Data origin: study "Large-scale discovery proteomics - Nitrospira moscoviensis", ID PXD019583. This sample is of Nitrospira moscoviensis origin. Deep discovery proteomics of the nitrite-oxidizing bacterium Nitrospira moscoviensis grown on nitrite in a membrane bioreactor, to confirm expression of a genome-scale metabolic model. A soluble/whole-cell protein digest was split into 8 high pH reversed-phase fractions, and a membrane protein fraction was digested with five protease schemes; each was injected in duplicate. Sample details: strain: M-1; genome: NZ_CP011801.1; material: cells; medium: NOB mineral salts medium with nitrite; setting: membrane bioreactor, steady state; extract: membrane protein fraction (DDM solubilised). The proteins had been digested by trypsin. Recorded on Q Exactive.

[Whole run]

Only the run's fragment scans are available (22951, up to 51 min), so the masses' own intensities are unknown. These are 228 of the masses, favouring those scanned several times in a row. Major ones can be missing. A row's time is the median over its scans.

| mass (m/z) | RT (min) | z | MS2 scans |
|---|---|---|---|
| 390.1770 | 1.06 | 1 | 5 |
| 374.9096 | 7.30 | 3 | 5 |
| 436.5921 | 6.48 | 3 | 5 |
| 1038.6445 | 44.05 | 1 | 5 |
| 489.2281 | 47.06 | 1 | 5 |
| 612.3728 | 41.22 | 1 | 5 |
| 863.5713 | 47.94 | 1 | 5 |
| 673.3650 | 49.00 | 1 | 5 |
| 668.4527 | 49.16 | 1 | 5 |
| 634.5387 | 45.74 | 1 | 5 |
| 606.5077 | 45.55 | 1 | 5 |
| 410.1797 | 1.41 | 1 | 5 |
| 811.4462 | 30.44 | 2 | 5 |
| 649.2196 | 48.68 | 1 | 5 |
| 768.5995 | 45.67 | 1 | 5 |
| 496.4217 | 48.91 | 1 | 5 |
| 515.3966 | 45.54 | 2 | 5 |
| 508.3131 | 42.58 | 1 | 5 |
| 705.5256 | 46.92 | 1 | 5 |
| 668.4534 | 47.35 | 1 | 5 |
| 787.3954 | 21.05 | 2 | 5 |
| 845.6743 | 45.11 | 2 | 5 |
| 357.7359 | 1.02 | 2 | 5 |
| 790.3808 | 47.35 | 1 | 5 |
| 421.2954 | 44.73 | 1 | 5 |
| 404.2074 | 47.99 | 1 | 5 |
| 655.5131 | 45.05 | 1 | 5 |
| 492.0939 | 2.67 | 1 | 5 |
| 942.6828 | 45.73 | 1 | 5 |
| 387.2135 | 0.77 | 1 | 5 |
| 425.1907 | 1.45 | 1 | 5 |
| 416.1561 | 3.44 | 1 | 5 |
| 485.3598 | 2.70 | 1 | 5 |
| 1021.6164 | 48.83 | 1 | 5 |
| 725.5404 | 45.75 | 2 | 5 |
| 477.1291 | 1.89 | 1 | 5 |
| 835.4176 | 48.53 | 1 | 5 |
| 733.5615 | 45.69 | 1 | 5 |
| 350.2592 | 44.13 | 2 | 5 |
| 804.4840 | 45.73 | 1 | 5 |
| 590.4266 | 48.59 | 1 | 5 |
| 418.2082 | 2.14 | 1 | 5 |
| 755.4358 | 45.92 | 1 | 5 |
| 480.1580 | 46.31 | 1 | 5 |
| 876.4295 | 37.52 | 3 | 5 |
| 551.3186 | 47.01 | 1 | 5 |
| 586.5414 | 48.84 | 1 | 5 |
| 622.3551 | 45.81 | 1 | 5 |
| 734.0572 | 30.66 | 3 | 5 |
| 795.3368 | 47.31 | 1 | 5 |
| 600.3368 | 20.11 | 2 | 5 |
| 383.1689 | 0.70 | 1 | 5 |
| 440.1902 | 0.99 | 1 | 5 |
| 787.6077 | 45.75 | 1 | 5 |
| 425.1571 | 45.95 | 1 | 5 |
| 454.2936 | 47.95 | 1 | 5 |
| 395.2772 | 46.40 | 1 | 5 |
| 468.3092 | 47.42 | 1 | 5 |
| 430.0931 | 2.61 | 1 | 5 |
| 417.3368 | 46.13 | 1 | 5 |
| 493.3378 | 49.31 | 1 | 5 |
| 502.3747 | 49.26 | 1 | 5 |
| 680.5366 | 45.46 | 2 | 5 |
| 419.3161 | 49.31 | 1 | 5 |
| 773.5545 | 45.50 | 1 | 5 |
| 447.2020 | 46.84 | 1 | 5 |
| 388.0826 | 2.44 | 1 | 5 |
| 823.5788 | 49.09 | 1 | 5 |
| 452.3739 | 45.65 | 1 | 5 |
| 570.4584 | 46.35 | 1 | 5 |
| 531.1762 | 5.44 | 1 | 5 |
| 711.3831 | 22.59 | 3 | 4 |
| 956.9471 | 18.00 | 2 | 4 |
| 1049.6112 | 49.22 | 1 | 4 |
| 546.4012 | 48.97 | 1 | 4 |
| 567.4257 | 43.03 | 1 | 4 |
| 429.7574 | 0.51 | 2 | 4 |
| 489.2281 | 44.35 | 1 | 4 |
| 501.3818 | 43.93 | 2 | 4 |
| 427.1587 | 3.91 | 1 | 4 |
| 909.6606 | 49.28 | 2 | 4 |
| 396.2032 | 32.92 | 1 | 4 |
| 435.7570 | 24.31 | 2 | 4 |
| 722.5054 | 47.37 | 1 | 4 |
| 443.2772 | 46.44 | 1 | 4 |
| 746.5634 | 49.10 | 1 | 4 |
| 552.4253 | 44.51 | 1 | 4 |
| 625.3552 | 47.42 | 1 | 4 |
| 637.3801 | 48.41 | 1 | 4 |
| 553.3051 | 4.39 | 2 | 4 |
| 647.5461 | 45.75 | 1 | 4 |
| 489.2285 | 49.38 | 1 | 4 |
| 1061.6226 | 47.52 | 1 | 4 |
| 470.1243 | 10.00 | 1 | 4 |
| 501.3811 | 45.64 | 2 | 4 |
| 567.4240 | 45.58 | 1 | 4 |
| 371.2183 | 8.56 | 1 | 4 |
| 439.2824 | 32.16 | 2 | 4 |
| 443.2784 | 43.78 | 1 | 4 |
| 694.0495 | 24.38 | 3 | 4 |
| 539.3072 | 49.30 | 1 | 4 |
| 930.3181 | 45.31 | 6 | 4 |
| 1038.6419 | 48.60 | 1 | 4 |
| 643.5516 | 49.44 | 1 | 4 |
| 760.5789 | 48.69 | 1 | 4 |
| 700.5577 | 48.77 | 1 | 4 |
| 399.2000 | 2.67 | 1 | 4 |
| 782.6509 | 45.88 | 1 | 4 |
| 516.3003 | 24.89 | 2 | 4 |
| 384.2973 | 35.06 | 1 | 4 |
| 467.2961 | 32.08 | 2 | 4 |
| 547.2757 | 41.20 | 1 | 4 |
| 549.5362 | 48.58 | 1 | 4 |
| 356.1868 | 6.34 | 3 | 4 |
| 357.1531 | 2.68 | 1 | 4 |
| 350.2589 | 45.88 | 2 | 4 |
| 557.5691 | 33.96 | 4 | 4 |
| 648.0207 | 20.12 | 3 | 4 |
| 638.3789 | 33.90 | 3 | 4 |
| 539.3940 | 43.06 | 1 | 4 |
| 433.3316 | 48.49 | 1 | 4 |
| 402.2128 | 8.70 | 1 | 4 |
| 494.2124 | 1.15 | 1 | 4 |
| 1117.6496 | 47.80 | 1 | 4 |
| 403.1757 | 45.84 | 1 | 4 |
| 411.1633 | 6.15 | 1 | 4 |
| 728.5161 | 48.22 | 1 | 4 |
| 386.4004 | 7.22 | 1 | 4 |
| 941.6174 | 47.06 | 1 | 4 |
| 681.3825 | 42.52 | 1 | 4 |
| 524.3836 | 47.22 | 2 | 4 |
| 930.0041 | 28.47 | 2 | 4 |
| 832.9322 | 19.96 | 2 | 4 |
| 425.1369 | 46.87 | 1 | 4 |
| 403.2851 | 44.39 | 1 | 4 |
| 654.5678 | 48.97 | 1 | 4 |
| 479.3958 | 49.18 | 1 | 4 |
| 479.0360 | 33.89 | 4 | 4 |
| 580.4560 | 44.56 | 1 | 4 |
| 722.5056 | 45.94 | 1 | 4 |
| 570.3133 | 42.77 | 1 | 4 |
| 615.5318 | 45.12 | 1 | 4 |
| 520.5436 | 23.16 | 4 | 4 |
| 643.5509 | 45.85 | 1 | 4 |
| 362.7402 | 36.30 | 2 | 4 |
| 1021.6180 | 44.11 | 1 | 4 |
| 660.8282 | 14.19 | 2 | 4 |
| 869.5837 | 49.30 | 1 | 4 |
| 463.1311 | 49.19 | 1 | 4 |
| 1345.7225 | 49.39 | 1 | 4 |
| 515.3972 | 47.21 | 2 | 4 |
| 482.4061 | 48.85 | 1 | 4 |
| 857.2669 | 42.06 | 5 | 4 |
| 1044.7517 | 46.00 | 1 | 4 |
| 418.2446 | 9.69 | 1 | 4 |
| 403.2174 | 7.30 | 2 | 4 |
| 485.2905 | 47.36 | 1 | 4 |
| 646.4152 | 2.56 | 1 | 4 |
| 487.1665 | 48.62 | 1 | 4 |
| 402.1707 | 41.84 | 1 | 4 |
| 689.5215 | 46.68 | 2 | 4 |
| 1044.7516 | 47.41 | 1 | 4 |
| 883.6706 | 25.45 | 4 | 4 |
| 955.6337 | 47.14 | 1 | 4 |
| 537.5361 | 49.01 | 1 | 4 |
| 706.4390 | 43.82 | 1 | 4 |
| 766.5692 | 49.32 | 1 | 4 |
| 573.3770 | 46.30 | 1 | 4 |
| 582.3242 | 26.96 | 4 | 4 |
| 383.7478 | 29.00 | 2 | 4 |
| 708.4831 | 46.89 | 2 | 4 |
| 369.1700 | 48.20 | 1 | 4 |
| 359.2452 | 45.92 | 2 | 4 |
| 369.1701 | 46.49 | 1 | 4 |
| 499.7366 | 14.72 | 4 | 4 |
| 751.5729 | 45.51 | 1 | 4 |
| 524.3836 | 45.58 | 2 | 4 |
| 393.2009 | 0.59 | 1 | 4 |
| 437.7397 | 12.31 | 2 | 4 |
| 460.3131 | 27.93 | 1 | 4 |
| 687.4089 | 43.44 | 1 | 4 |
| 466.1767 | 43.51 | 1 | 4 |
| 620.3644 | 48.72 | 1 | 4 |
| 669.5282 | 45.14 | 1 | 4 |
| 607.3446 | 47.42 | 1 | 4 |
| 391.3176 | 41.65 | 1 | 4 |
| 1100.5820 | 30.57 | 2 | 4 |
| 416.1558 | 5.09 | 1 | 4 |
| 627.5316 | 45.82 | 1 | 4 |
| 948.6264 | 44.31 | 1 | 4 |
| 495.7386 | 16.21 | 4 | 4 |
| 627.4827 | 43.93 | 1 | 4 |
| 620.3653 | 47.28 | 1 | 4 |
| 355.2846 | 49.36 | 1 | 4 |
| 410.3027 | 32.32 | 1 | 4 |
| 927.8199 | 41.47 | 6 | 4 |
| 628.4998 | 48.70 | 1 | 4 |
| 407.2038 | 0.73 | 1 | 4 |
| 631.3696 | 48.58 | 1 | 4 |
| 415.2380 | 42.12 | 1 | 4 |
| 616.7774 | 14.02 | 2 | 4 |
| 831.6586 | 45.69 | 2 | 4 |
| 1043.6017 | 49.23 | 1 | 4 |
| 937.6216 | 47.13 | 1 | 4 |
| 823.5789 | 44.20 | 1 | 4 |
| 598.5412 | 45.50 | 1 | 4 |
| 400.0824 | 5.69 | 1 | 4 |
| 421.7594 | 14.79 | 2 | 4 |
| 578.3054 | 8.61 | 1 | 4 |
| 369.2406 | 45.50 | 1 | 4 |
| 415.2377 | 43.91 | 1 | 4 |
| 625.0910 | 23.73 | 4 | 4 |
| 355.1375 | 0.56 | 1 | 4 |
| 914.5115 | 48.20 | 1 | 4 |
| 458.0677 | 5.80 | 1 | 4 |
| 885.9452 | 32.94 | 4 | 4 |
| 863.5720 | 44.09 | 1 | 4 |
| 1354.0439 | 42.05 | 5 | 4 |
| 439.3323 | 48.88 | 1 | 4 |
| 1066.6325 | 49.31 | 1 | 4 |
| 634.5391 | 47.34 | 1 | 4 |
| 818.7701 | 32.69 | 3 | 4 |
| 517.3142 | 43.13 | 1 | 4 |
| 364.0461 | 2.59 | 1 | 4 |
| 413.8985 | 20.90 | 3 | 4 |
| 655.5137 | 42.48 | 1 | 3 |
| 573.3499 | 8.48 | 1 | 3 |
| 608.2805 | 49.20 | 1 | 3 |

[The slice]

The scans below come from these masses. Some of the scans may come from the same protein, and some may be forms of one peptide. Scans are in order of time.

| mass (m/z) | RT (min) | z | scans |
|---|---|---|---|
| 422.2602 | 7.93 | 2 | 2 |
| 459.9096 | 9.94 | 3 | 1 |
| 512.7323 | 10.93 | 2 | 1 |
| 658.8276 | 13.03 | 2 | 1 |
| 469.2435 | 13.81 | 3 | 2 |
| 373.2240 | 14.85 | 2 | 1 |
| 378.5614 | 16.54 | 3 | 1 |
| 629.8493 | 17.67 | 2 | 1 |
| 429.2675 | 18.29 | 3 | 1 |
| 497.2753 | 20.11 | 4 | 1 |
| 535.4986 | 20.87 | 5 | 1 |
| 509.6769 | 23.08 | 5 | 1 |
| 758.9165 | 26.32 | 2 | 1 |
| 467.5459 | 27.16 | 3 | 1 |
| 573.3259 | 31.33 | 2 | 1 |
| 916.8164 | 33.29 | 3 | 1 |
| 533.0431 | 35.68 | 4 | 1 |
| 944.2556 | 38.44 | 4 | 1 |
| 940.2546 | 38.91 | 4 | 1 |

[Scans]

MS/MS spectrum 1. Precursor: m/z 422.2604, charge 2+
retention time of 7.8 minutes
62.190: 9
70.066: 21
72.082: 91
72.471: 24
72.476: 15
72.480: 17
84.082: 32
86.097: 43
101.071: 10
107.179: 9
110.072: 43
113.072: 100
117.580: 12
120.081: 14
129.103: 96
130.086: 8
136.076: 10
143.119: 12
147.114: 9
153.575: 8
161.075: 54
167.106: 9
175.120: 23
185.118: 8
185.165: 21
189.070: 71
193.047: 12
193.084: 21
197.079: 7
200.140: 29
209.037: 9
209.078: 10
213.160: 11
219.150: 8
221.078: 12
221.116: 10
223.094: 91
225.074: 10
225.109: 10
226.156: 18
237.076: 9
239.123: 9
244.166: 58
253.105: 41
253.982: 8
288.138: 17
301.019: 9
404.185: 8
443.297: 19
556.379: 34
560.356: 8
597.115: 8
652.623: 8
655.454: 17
Interpreted peaks: [(70.066, "Imm-P"), (72.082, "Imm-V"), (84.082, "Imm-K-NH3"), (86.097, "Imm-L/I"), (129.103, "y1-H2O"), (130.086, "y1-NH3"), (147.114, "y1"), (161.075, "a2"), (189.070, "b2"), (226.156, "y2-H2O"), (244.166, "y2"), (288.138, "b3"), (443.297, "y4"), (556.379, "y5"), (655.454, "y6")]
Sequence: GMVLAKPK
Confidence in the match: 99%
Lower-ranked matches: n/a

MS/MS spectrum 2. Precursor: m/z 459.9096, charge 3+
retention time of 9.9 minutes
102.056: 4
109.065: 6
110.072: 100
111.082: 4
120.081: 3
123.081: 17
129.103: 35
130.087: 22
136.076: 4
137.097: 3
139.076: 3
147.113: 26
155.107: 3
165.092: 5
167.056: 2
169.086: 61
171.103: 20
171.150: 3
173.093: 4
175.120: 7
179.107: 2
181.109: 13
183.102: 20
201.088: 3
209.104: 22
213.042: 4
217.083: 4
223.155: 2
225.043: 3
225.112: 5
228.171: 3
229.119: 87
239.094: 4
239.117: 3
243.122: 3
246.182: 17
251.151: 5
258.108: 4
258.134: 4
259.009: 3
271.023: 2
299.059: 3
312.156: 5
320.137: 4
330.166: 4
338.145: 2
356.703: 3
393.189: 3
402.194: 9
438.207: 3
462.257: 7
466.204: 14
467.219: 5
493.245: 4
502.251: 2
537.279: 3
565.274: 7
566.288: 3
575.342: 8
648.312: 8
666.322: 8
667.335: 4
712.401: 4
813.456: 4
Interpreted peaks: [(102.056, "Imm-E"), (110.072, "Imm-H"), (129.103, "y1-H2O"), (130.087, "y1-NH3"), (147.113, "y1"), (173.093, "int AE-CO"), (181.109, "a2"), (201.088, "int AE"), (209.104, "b2"), (217.083, "int SE"), (223.155, "int HL-CO"), (228.171, "y2-H2O"), (229.119, "int EV"), (246.182, "y2"), (251.151, "int HL"), (258.108, "int AEG"), (312.156, "int LSE-H2O"), (320.137, "b3-H2O"), (330.166, "int LSE"), (338.145, "b3"), (356.703, "y6^2"), (393.189, "b8-H2O^2"), (402.194, "b8^2"), (462.257, "y4"), (466.204, "b5"), (493.245, "b10-H2O^2"), (502.251, "b10^2"), (537.279, "a6"), (565.274, "b6"), (575.342, "y5"), (648.312, "b7-H2O"), (666.322, "b7"), (712.401, "y6"), (813.456, "y7")]
Sequence: HAEGAVTHLSEVK
Confidence in the match: 99%
Lower-ranked matches: n/a

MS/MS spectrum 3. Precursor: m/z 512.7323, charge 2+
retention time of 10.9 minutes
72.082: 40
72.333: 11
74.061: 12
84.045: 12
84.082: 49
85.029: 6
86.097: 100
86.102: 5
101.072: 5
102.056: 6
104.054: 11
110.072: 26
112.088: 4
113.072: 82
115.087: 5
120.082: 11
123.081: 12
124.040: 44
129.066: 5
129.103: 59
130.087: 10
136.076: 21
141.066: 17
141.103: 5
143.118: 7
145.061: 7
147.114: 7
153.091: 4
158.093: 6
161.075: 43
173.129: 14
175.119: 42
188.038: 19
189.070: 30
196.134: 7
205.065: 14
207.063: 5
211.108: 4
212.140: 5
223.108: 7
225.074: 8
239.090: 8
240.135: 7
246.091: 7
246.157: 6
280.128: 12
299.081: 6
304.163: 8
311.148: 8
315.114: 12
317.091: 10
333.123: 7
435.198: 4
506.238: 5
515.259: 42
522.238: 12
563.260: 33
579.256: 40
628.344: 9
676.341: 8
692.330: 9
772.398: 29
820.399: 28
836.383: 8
Interpreted peaks: [(84.045, "Imm-E-H2O"), (86.097, "Imm-L/I"), (102.056, "Imm-E"), (104.054, "Imm-M"), (112.088, "Imm-R-NH3"), (141.066, "b2-CH4SO"), (158.093, "y1-NH3"), (175.119, "y1"), (205.065, "b2"), (304.163, "y2"), (435.198, "y3"), (506.238, "y4"), (563.260, "y5"), (676.341, "y6"), (820.399, "y8")]
Sequence: GM(ox)GSIGAMER
Confidence in the match: 60%
Lower-ranked matches: GMGSIGAM(ox)ER, probability 40%

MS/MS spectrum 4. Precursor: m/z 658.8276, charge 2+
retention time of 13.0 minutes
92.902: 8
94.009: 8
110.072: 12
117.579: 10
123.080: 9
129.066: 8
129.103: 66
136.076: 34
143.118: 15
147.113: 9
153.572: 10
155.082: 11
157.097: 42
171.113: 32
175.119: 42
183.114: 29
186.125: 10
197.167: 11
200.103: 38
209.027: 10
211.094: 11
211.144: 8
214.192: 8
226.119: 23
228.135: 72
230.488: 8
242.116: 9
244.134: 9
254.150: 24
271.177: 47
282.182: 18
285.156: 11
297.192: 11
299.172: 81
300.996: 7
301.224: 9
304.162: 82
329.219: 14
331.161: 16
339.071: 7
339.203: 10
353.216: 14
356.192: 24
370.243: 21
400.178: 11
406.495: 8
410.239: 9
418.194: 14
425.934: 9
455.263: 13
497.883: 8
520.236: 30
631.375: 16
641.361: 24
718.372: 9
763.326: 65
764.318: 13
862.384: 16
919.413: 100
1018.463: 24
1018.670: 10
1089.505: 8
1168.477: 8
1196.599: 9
Interpreted peaks: [(129.066, "int GA"), (129.103, "a2"), (143.118, "int AV-CO"), (157.097, "b2"), (171.113, "int AV"), (175.119, "y1"), (200.103, "int GAA"), (228.135, "b3"), (271.177, "a4"), (285.156, "int GVGA"), (299.172, "b4"), (304.162, "y2"), (455.263, "b6"), (520.236, "y4"), (763.326, "y7"), (862.384, "y8"), (919.413, "y9")]
Sequence: VGAAVGVGADTDER
Confidence in the match: 99%
Lower-ranked matches: n/a

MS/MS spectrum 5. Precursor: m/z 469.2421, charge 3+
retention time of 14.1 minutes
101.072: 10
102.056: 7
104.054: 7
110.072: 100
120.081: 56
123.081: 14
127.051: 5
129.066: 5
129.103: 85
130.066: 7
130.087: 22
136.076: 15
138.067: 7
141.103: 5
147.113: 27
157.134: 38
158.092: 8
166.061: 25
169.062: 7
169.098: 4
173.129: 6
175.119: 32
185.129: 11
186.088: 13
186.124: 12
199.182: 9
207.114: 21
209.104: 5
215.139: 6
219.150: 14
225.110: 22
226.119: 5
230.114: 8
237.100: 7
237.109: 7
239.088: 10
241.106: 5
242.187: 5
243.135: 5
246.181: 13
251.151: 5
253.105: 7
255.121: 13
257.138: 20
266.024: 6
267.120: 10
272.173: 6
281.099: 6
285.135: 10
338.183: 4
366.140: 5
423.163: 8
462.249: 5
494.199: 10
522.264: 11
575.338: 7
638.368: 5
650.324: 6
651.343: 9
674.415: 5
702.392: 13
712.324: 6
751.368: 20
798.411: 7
Compared with scan 2, the neutral mass is about 28.00 Da heavier. Shared peaks include that scan's y1, y2 and y5. Shifted by that mass: scan 2's b2 to 237.100, b3 to 366.140, b5 to 494.199.
Interpreted peaks: [(102.056, "Imm-E"), (110.072, "Imm-H"), (129.103, "y1-H2O"), (130.087, "y1-NH3"), (138.067, "a1"), (147.113, "y1"), (166.061, "b1"), (209.104, "a2"), (237.100, "b2"), (246.181, "y2"), (338.183, "int VTH"), (366.140, "b3"), (423.163, "b4"), (494.199, "b5"), (575.338, "y5")]
Sequence: (fo)-HAEGAVTHLSEVK
Confidence in the match: 85%
Lower-ranked matches: n/a

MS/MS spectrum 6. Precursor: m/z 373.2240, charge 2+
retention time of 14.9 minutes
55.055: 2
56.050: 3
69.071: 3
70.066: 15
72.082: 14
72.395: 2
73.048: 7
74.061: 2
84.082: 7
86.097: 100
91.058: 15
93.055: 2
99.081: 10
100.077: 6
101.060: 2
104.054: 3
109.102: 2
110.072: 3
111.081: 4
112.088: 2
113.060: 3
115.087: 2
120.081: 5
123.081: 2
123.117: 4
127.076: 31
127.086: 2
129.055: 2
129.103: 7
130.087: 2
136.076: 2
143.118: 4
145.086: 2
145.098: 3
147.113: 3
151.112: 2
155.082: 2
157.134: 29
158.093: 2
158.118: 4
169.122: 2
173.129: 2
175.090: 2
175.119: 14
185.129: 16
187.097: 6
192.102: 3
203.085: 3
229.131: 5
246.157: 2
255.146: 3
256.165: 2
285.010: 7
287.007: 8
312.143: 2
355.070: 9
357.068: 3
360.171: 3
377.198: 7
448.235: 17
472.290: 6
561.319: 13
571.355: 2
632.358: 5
Interpreted peaks: [(86.097, "Imm-L/I"), (104.054, "Imm-M"), (112.088, "Imm-R-NH3"), (157.134, "a2"), (158.093, "y1-NH3"), (175.090, "int AM-CO"), (175.119, "y1"), (185.129, "b2"), (203.085, "int AM"), (229.131, "y2-NH3"), (246.157, "y2"), (256.165, "int AIA"), (360.171, "y3-NH3"), (377.198, "y3"), (448.235, "y4"), (561.319, "y5"), (632.358, "y6")]
Sequence: LAIAMAR
Confidence in the match: 99%
Lower-ranked matches: n/a

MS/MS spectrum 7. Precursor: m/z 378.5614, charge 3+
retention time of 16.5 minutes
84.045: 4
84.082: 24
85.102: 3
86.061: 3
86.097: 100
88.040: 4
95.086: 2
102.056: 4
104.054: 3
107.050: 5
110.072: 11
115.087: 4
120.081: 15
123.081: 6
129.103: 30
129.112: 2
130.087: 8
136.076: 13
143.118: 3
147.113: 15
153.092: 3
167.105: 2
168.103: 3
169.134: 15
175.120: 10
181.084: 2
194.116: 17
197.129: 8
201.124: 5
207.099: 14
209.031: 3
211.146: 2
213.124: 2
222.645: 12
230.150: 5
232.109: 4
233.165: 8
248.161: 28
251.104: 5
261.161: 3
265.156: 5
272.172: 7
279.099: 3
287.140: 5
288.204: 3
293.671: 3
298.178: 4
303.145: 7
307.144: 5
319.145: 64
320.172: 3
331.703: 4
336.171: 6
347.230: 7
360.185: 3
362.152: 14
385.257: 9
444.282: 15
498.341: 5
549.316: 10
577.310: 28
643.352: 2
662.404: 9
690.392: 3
Interpreted peaks: [(84.082, "Imm-K-NH3"), (86.097, "Imm-L/I"), (129.103, "y1-H2O"), (129.112, "Imm-R"), (130.087, "y1-NH3"), (136.076, "Imm-Y"), (147.113, "y1"), (222.645, "y4^2"), (230.150, "y2-H2O"), (248.161, "y2"), (272.172, "y8^3"), (298.178, "int PVT"), (303.145, "b2-NH3"), (320.172, "b2"), (347.230, "y3"), (444.282, "y4"), (549.316, "a5"), (577.310, "b5"), (662.404, "a6"), (690.392, "b6")]
Sequence: YRISGIPVTK
Confidence in the match: 99%
Lower-ranked matches: n/a

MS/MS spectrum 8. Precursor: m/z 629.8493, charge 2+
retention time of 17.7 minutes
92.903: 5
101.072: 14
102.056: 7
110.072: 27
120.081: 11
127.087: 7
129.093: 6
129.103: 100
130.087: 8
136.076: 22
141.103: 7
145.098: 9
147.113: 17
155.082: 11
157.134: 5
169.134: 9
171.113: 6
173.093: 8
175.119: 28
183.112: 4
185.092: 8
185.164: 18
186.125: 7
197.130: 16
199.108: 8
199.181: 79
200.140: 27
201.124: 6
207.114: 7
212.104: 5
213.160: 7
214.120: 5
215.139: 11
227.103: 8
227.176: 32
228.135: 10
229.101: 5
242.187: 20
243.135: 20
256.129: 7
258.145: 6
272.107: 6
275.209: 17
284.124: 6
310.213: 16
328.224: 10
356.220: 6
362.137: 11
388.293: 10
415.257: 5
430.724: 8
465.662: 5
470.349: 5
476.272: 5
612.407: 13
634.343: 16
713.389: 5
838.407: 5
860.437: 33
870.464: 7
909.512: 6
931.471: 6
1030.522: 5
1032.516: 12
Interpreted peaks: [(102.056, "Imm-E"), (129.103, "y1-H2O"), (130.087, "y1-NH3"), (147.113, "y1"), (199.181, "a2"), (227.176, "b2"), (258.145, "y2-H2O"), (284.124, "int PEG"), (310.213, "b3-H2O"), (328.224, "b3"), (430.724, "y8^2"), (476.272, "y4"), (634.343, "y6"), (860.437, "y8"), (870.464, "b9"), (931.471, "y9"), (1032.516, "y10")]
Sequence: LITAPEGTSLEK
Confidence in the match: 99%
Lower-ranked matches: n/a

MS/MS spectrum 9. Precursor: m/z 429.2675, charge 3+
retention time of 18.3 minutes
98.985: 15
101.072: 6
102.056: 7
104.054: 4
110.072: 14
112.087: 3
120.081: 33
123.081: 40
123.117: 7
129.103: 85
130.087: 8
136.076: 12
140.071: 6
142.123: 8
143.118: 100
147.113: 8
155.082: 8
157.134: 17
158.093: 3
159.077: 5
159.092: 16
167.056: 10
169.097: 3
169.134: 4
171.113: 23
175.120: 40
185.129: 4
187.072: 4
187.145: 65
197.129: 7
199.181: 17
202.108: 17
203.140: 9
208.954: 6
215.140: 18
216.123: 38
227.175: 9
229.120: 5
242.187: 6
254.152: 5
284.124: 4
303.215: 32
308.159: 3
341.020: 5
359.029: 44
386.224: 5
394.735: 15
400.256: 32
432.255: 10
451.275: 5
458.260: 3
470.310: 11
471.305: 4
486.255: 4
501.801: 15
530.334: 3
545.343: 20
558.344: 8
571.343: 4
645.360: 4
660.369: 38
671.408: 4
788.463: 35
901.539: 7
Interpreted peaks: [(102.056, "Imm-E"), (112.087, "Imm-R-NH3"), (143.118, "a2"), (158.093, "y1-NH3"), (171.113, "b2"), (175.120, "y1"), (303.215, "y2"), (386.224, "y6-NH3^2"), (394.735, "y6^2"), (432.255, "y3"), (451.275, "y7^2"), (458.260, "int TIKD"), (486.255, "int KDIE"), (501.801, "y8^2"), (545.343, "y4"), (558.344, "y9^2"), (660.369, "y5"), (788.463, "y6"), (901.539, "y7")]
Sequence: GLITIKDIEKR
Confidence in the match: 99%
Lower-ranked matches: n/a

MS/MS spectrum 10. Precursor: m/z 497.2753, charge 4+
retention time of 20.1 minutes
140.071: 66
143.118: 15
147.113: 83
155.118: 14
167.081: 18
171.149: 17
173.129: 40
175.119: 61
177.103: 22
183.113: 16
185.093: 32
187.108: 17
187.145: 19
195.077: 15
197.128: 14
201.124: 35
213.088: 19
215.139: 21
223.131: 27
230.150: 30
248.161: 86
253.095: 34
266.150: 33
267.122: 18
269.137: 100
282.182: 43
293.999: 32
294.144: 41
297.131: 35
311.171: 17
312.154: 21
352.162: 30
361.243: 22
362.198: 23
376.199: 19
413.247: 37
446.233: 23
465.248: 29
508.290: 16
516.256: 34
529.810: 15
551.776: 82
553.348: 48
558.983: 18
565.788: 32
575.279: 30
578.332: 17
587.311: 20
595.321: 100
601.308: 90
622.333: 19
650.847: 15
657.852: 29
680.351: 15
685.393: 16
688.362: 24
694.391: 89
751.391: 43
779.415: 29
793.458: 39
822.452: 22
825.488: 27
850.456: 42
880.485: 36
Interpreted peaks: [(147.113, "y1"), (185.093, "a2"), (195.077, "b2-H2O"), (213.088, "b2"), (230.150, "y2-H2O"), (248.161, "y2"), (294.144, "b3-H2O"), (312.154, "b3"), (352.162, "int VHD"), (361.243, "y3"), (413.247, "y7^2"), (465.248, "int HDVI"), (558.983, "y15^3"), (825.488, "y7")]
Sequence: (pyro)-QTVAGLRESHVHDVIITK
Confidence in the match: 90%
Lower-ranked matches: n/a

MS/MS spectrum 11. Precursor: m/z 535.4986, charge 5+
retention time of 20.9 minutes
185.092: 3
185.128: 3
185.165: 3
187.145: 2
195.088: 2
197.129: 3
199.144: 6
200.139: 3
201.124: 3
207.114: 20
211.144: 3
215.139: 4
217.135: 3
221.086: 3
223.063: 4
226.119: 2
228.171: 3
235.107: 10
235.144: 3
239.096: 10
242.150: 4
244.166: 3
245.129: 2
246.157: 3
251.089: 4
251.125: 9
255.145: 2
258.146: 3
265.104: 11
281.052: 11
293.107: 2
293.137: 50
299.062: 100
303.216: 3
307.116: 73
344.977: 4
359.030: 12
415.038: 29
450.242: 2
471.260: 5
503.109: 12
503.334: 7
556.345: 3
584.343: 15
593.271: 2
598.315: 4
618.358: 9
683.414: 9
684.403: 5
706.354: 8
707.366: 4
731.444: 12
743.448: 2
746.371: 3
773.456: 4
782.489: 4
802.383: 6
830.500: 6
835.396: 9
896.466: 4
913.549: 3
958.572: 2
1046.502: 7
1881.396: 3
Interpreted peaks: [(200.139, "b2"), (303.216, "y2"), (471.260, "b5"), (503.334, "y4"), (556.345, "a6"), (584.343, "b6"), (618.358, "y5"), (683.414, "b7"), (731.444, "y6"), (782.489, "b8"), (896.466, "y16^2"), (958.572, "y8")]
Sequence: KAGVDLVVVDTAHGHSQQVLDTVKR at M+1
Confidence in the match: 90%
Lower-ranked matches: n/a

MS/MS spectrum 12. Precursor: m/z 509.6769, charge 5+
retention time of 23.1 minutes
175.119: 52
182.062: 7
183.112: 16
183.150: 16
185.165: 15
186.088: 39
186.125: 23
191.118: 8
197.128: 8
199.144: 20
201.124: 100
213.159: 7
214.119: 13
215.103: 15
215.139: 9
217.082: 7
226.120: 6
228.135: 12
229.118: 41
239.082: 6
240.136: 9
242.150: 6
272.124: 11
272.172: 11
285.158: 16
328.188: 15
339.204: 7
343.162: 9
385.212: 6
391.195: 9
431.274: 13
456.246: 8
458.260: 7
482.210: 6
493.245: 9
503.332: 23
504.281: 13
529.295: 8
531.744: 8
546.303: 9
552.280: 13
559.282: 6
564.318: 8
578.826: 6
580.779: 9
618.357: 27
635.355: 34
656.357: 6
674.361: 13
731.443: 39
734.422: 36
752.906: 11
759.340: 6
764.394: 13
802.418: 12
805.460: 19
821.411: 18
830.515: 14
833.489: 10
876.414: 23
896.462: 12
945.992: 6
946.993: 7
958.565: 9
Interpreted peaks: [(175.119, "y1"), (228.135, "b3"), (272.124, "int GVD"), (328.188, "int VDL"), (343.162, "b4"), (385.212, "int GVDL"), (456.246, "b5"), (503.332, "y4"), (578.826, "y10-NH3^2"), (618.357, "y5"), (731.443, "y6"), (752.906, "y13^2"), (830.515, "y7"), (896.462, "y16^2"), (945.992, "y17^2"), (958.565, "y8")]
Sequence: AGVDLVVVDTAHGHSQQVLDTVKR
Confidence in the match: 99%
Lower-ranked matches: n/a

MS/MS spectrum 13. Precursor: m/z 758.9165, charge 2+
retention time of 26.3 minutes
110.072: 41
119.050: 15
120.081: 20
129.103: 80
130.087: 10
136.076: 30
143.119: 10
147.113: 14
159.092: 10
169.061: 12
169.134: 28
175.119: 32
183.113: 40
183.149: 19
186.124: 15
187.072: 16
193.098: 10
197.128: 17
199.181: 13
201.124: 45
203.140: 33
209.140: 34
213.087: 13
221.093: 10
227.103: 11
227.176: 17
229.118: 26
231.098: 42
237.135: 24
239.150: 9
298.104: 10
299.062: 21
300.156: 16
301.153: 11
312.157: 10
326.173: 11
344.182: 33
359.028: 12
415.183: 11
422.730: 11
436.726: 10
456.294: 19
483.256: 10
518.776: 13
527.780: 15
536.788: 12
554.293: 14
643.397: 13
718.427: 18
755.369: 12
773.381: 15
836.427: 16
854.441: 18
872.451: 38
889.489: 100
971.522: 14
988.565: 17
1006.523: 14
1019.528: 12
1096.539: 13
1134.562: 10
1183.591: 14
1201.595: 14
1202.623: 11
Interpreted peaks: [(169.061, "b2-H2O"), (187.072, "b2"), (203.140, "y2"), (436.726, "b10^2"), (527.780, "b12-H2O^2"), (536.788, "b12^2"), (554.293, "b6-H2O"), (755.369, "b9-H2O"), (773.381, "b9"), (854.441, "b10-H2O"), (872.451, "b10"), (971.522, "b11"), (1183.591, "b13-H2O")]
Sequence: EGGKTVGSGVVTEILA
Confidence in the match: 90%
Lower-ranked matches: n/a

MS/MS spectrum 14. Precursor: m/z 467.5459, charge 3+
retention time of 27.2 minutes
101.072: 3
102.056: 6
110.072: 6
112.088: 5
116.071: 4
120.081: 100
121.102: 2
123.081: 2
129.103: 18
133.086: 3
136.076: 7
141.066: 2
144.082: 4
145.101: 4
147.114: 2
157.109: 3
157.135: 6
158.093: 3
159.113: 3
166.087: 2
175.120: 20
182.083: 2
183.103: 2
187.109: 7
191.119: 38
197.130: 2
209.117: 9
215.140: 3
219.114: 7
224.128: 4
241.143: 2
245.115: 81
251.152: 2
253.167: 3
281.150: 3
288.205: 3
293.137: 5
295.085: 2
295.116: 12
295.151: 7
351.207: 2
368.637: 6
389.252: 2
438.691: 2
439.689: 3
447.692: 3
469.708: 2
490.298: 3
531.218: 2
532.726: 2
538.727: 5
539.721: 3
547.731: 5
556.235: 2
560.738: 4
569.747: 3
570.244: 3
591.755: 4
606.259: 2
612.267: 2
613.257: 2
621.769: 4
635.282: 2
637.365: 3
Interpreted peaks: no assignments
Sequence: unknown

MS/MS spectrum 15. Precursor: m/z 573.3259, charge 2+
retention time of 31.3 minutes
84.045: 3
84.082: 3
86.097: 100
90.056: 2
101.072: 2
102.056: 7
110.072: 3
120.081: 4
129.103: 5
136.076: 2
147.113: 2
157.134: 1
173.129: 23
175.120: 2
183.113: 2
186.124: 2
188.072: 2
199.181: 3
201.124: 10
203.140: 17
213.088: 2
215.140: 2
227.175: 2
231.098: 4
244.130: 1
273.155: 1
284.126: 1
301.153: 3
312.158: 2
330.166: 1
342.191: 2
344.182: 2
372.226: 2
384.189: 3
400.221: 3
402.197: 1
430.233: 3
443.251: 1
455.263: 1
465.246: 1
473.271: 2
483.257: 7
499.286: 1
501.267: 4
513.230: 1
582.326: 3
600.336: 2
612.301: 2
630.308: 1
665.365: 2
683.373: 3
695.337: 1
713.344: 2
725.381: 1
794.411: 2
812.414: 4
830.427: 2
Against scan 13, this peptide measures about 371.18 Da lighter. The peaks in common include that scan's y2. Moved by the same mass: scan 13's b9 to 402.197 (b5 here), b10 to 501.267 (b6 here), b11 to 600.336 (b7 here).
Interpreted peaks: [(84.045, "Imm-E-H2O"), (86.097, "Imm-L/I"), (90.056, "y1"), (102.056, "Imm-E"), (173.129, "a2"), (183.113, "b2-H2O"), (199.181, "int IL-CO"), (201.124, "b2"), (203.140, "y2"), (213.088, "int TE-H2O"), (227.175, "int IL"), (231.098, "int TE"), (244.130, "int VGS"), (301.153, "int VGSG"), (312.158, "int VTE-H2O"), (330.166, "int VTE"), (344.182, "int TEI"), (384.189, "b5-H2O"), (402.197, "b5"), (443.251, "int VTEI"), (473.271, "a6"), (483.257, "b6-H2O"), (501.267, "b6"), (582.326, "b7-H2O"), (600.336, "b7"), (683.373, "b8-H2O"), (812.414, "b9-H2O"), (830.427, "b9")]
Sequence: TVGSGVVTEILA
Confidence in the match: 99%
Lower-ranked matches: n/a

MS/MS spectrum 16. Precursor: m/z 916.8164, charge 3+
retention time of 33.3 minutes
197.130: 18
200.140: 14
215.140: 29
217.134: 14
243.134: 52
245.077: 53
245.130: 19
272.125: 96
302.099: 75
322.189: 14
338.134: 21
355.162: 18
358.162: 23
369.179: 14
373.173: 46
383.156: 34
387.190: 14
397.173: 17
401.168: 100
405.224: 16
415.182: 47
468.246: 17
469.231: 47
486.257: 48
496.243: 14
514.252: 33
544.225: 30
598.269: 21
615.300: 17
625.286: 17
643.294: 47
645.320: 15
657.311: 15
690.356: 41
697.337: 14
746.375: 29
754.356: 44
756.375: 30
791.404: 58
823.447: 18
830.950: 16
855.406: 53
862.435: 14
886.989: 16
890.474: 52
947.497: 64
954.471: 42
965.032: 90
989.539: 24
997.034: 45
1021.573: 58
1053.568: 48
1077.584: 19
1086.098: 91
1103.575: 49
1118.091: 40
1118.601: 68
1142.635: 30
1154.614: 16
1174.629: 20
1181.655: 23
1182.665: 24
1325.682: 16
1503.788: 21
Interpreted peaks: [(272.125, "b3"), (302.099, "int GDE"), (322.189, "y2"), (358.162, "int DEI"), (373.173, "a4"), (383.156, "b4-H2O"), (387.190, "int TGVE"), (401.168, "b4"), (405.224, "y3-CH4SO"), (415.182, "int GDEI"), (469.231, "y3"), (486.257, "a5"), (496.243, "b5-H2O"), (514.252, "b5"), (598.269, "y4"), (615.300, "a6"), (625.286, "b6-H2O"), (643.294, "b6"), (690.356, "y6-CH4SO"), (697.337, "y5"), (754.356, "y6"), (756.375, "b7"), (791.404, "y7-CH4SO"), (855.406, "y7"), (862.435, "y15^2"), (890.474, "y8-CH4SO"), (947.497, "y17^2"), (954.471, "y8"), (965.032, "y18-CH4SO^2"), (989.539, "b19-NH3^2"), (997.034, "y18^2"), (1021.573, "y19-CH4SO^2"), (1053.568, "y19^2"), (1086.098, "y20-CH4SO^2"), (1118.091, "y20^2"), (1118.601, "y20^2 isotope"), (1142.635, "y21-CH4SO^2"), (1174.629, "y21^2"), (1181.655, "b11"), (1182.665, "b11 isotope"), (1503.788, "y14-CH4SO")]
Sequence: VGDEIEIVGLRPTQSTVVTGVEM(ox)FR
Confidence in the match: 99%
Lower-ranked matches: n/a

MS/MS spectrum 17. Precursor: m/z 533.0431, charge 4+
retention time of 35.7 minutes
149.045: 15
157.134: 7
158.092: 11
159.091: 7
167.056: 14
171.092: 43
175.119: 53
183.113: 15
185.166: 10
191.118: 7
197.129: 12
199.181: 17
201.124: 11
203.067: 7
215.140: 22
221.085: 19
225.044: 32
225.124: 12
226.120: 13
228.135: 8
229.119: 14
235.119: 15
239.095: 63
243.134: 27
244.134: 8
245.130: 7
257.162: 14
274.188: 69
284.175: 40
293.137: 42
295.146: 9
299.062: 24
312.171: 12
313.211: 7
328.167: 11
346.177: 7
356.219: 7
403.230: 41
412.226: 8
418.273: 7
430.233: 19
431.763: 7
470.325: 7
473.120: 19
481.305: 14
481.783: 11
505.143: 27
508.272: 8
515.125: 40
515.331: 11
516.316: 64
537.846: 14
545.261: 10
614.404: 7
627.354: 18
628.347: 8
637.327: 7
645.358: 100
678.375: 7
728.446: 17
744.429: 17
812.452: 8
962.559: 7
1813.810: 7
Interpreted peaks: [(158.092, "y1-NH3"), (175.119, "y1"), (203.067, "b2"), (257.162, "y2-NH3"), (274.188, "y2"), (356.219, "int ELL"), (403.230, "y3"), (412.226, "b4-H2O"), (430.233, "b4"), (516.316, "y4"), (545.261, "b5"), (627.354, "y5-H2O"), (645.358, "y5"), (744.429, "y6")]
Sequence: SDKVDDKELLELVELEVR
Confidence in the match: 99%
Lower-ranked matches: n/a
Likely also present: RREPPLLVILDGVEDPHNVGAVLR/5 at m/z 533.71, with b2 313.211, y5 515.331, y6 614.404, y7 728.446, y9 962.559

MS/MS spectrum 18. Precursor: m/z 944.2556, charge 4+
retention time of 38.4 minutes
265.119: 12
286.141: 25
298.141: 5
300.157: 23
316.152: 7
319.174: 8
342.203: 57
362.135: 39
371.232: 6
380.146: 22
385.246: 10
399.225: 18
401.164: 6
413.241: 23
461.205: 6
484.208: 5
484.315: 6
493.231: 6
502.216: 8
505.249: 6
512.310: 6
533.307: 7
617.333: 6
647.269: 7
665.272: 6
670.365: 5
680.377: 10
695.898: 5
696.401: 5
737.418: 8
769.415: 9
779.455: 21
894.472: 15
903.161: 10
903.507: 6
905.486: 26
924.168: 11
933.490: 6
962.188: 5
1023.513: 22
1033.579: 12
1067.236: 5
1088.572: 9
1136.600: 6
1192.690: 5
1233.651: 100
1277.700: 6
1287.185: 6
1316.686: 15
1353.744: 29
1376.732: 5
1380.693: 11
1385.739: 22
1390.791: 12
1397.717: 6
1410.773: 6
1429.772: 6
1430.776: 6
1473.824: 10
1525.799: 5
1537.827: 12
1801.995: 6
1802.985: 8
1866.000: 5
Interpreted peaks: [(265.119, "int TY"), (286.141, "int DAV"), (298.141, "int VDT-H2O"), (300.157, "int LDA"), (316.152, "int VDT"), (319.174, "y3"), (342.203, "b3"), (362.135, "int DTY-H2O"), (380.146, "int DTY"), (385.246, "a4"), (399.225, "int LDAV"), (413.241, "b4"), (484.315, "a5"), (493.231, "int DTYI"), (505.249, "int PFLM(ox)"), (512.310, "b5"), (533.307, "y5"), (617.333, "y11^2"), (680.377, "y6"), (894.472, "y8"), (924.168, "y24^3"), (933.490, "y16^2"), (1023.513, "y9"), (1136.600, "y10"), (1233.651, "y11"), (1316.686, "y12-CH4SO"), (1353.744, "y24-CH4SO^2"), (1376.732, "y24-H2O^2"), (1380.693, "y12"), (1385.739, "y24^2"), (1429.772, "y13-CH4SO"), (1430.776, "y13-CH4SO isotope"), (1801.995, "y16-CH4SO"), (1802.985, "y16-CH4SO isotope"), (1866.000, "y16")]
Sequence: LLDAVDTYIPTPQRPIDKPFLM(ox)PIEDVFTISGR
Confidence in the match: 90%
Lower-ranked matches: n/a

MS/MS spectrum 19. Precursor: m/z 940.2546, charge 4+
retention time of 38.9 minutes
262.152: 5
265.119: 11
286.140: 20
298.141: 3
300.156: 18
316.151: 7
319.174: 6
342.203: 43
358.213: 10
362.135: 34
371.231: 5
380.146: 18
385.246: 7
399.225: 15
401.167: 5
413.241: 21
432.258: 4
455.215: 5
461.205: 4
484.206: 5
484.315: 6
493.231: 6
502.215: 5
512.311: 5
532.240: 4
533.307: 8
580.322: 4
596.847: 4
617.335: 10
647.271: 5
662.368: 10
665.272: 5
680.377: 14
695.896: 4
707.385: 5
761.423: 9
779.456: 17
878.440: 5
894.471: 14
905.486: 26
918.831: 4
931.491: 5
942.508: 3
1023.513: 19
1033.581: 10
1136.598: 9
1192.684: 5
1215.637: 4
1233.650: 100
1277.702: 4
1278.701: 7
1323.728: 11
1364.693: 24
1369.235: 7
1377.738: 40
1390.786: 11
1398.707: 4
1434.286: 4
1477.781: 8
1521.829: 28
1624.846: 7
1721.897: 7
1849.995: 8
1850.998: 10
Relative to scan 18, this peptide measures about 16.00 Da lighter. Recurring here: that scan's y3, y5, y6, y8, y9, y10, y11 and y11^2. Moved by the same mass, divided by the ion's charge: that scan's y12 to 1364.693, y16 to 1849.995, y24^2 to 1377.738, y24^3 to 918.831.
Interpreted peaks: [(265.119, "int TY"), (286.140, "int DAV"), (298.141, "int VDT-H2O"), (300.156, "int LDA"), (316.151, "int VDT"), (319.174, "y3"), (342.203, "b3"), (358.213, "int PFL"), (362.135, "int DTY-H2O"), (380.146, "int DTY"), (385.246, "a4"), (399.225, "int LDAV"), (401.167, "int DAVD"), (413.241, "b4"), (432.258, "y4"), (455.215, "int PIED"), (484.315, "a5"), (493.231, "int DTYI"), (512.311, "b5"), (533.307, "y5"), (580.322, "int PTPQR"), (617.335, "y11^2"), (662.368, "y6-H2O"), (680.377, "y6"), (707.385, "int PQRPID"), (894.471, "y8"), (918.831, "y24^3"), (1023.513, "y9"), (1136.598, "y10"), (1215.637, "y32^3"), (1233.650, "y11"), (1278.701, "y22^2"), (1364.693, "y12"), (1369.235, "y24-NH3^2"), (1377.738, "y24^2"), (1434.286, "y25^2"), (1477.781, "y13"), (1624.846, "y14"), (1721.897, "y15"), (1849.995, "y16"), (1850.998, "y16 isotope")]
Sequence: LLDAVDTYIPTPQRPIDKPFLMPIEDVFTISGR
Confidence in the match: 99%
Lower-ranked matches: n/a

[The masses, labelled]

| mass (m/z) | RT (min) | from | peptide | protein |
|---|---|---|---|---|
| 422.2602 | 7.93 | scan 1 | GMVLAKPK | tufB |
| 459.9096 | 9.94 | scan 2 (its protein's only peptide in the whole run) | HAEGAVTHLSEVK | smbP (rests on one peptide) |
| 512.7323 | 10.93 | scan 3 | GM(ox)GSIGAMER (site uncertain) | guaB |
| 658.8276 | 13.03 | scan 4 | VGAAVGVGADTDER | guaB |
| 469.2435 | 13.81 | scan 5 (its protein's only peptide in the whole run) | (fo)-HAEGAVTHLSEVK | smbP (rests on one peptide) |
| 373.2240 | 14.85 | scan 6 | LAIAMAR | guaB |
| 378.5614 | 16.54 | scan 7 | YRISGIPVTK | guaB |
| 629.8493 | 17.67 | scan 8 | LITAPEGTSLEK | guaB |
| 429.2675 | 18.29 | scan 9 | GLITIKDIEKR | guaB |
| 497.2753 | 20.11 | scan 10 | (pyro)-QTVAGLRESHVHDVIITK | guaB |
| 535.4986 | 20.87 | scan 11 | KAGVDLVVVDTAHGHSQQVLDTVKR at M+1 | guaB |
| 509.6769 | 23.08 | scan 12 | AGVDLVVVDTAHGHSQQVLDTVKR | guaB |
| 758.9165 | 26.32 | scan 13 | EGGKTVGSGVVTEILA | tufB |
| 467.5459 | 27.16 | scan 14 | unlabelled | - |
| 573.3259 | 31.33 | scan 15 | TVGSGVVTEILA | tufB |
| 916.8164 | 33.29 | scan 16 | VGDEIEIVGLRPTQSTVVTGVEM(ox)FR | tufB |
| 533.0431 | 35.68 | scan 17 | SDKVDDKELLELVELEVR | tufB |
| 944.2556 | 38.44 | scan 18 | LLDAVDTYIPTPQRPIDKPFLM(ox)PIEDVFTISGR | tufB |
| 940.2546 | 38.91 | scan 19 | LLDAVDTYIPTPQRPIDKPFLMPIEDVFTISGR | tufB |

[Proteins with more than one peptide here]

- Scans 1, 13, 15, 16, 17, 18 and 19: 6 peptides of Elongation factor Tu (tufB, A0A0K2G9S8). These scans cover residues 143-160, 199-231, 246-270, 297-304 and 386-401 of its 401 residues.
- Scans 3, 4, 6, 7, 8, 9, 10, 11 and 12: 9 peptides of Inosine-5'-monophosphate dehydrogenase (guaB, A0A0K2G9X3). These scans cover residues 58-64, 117-126, 158-169, 193-203, 219-232, 238-262, 386-395 and 461-478 of its 488 residues.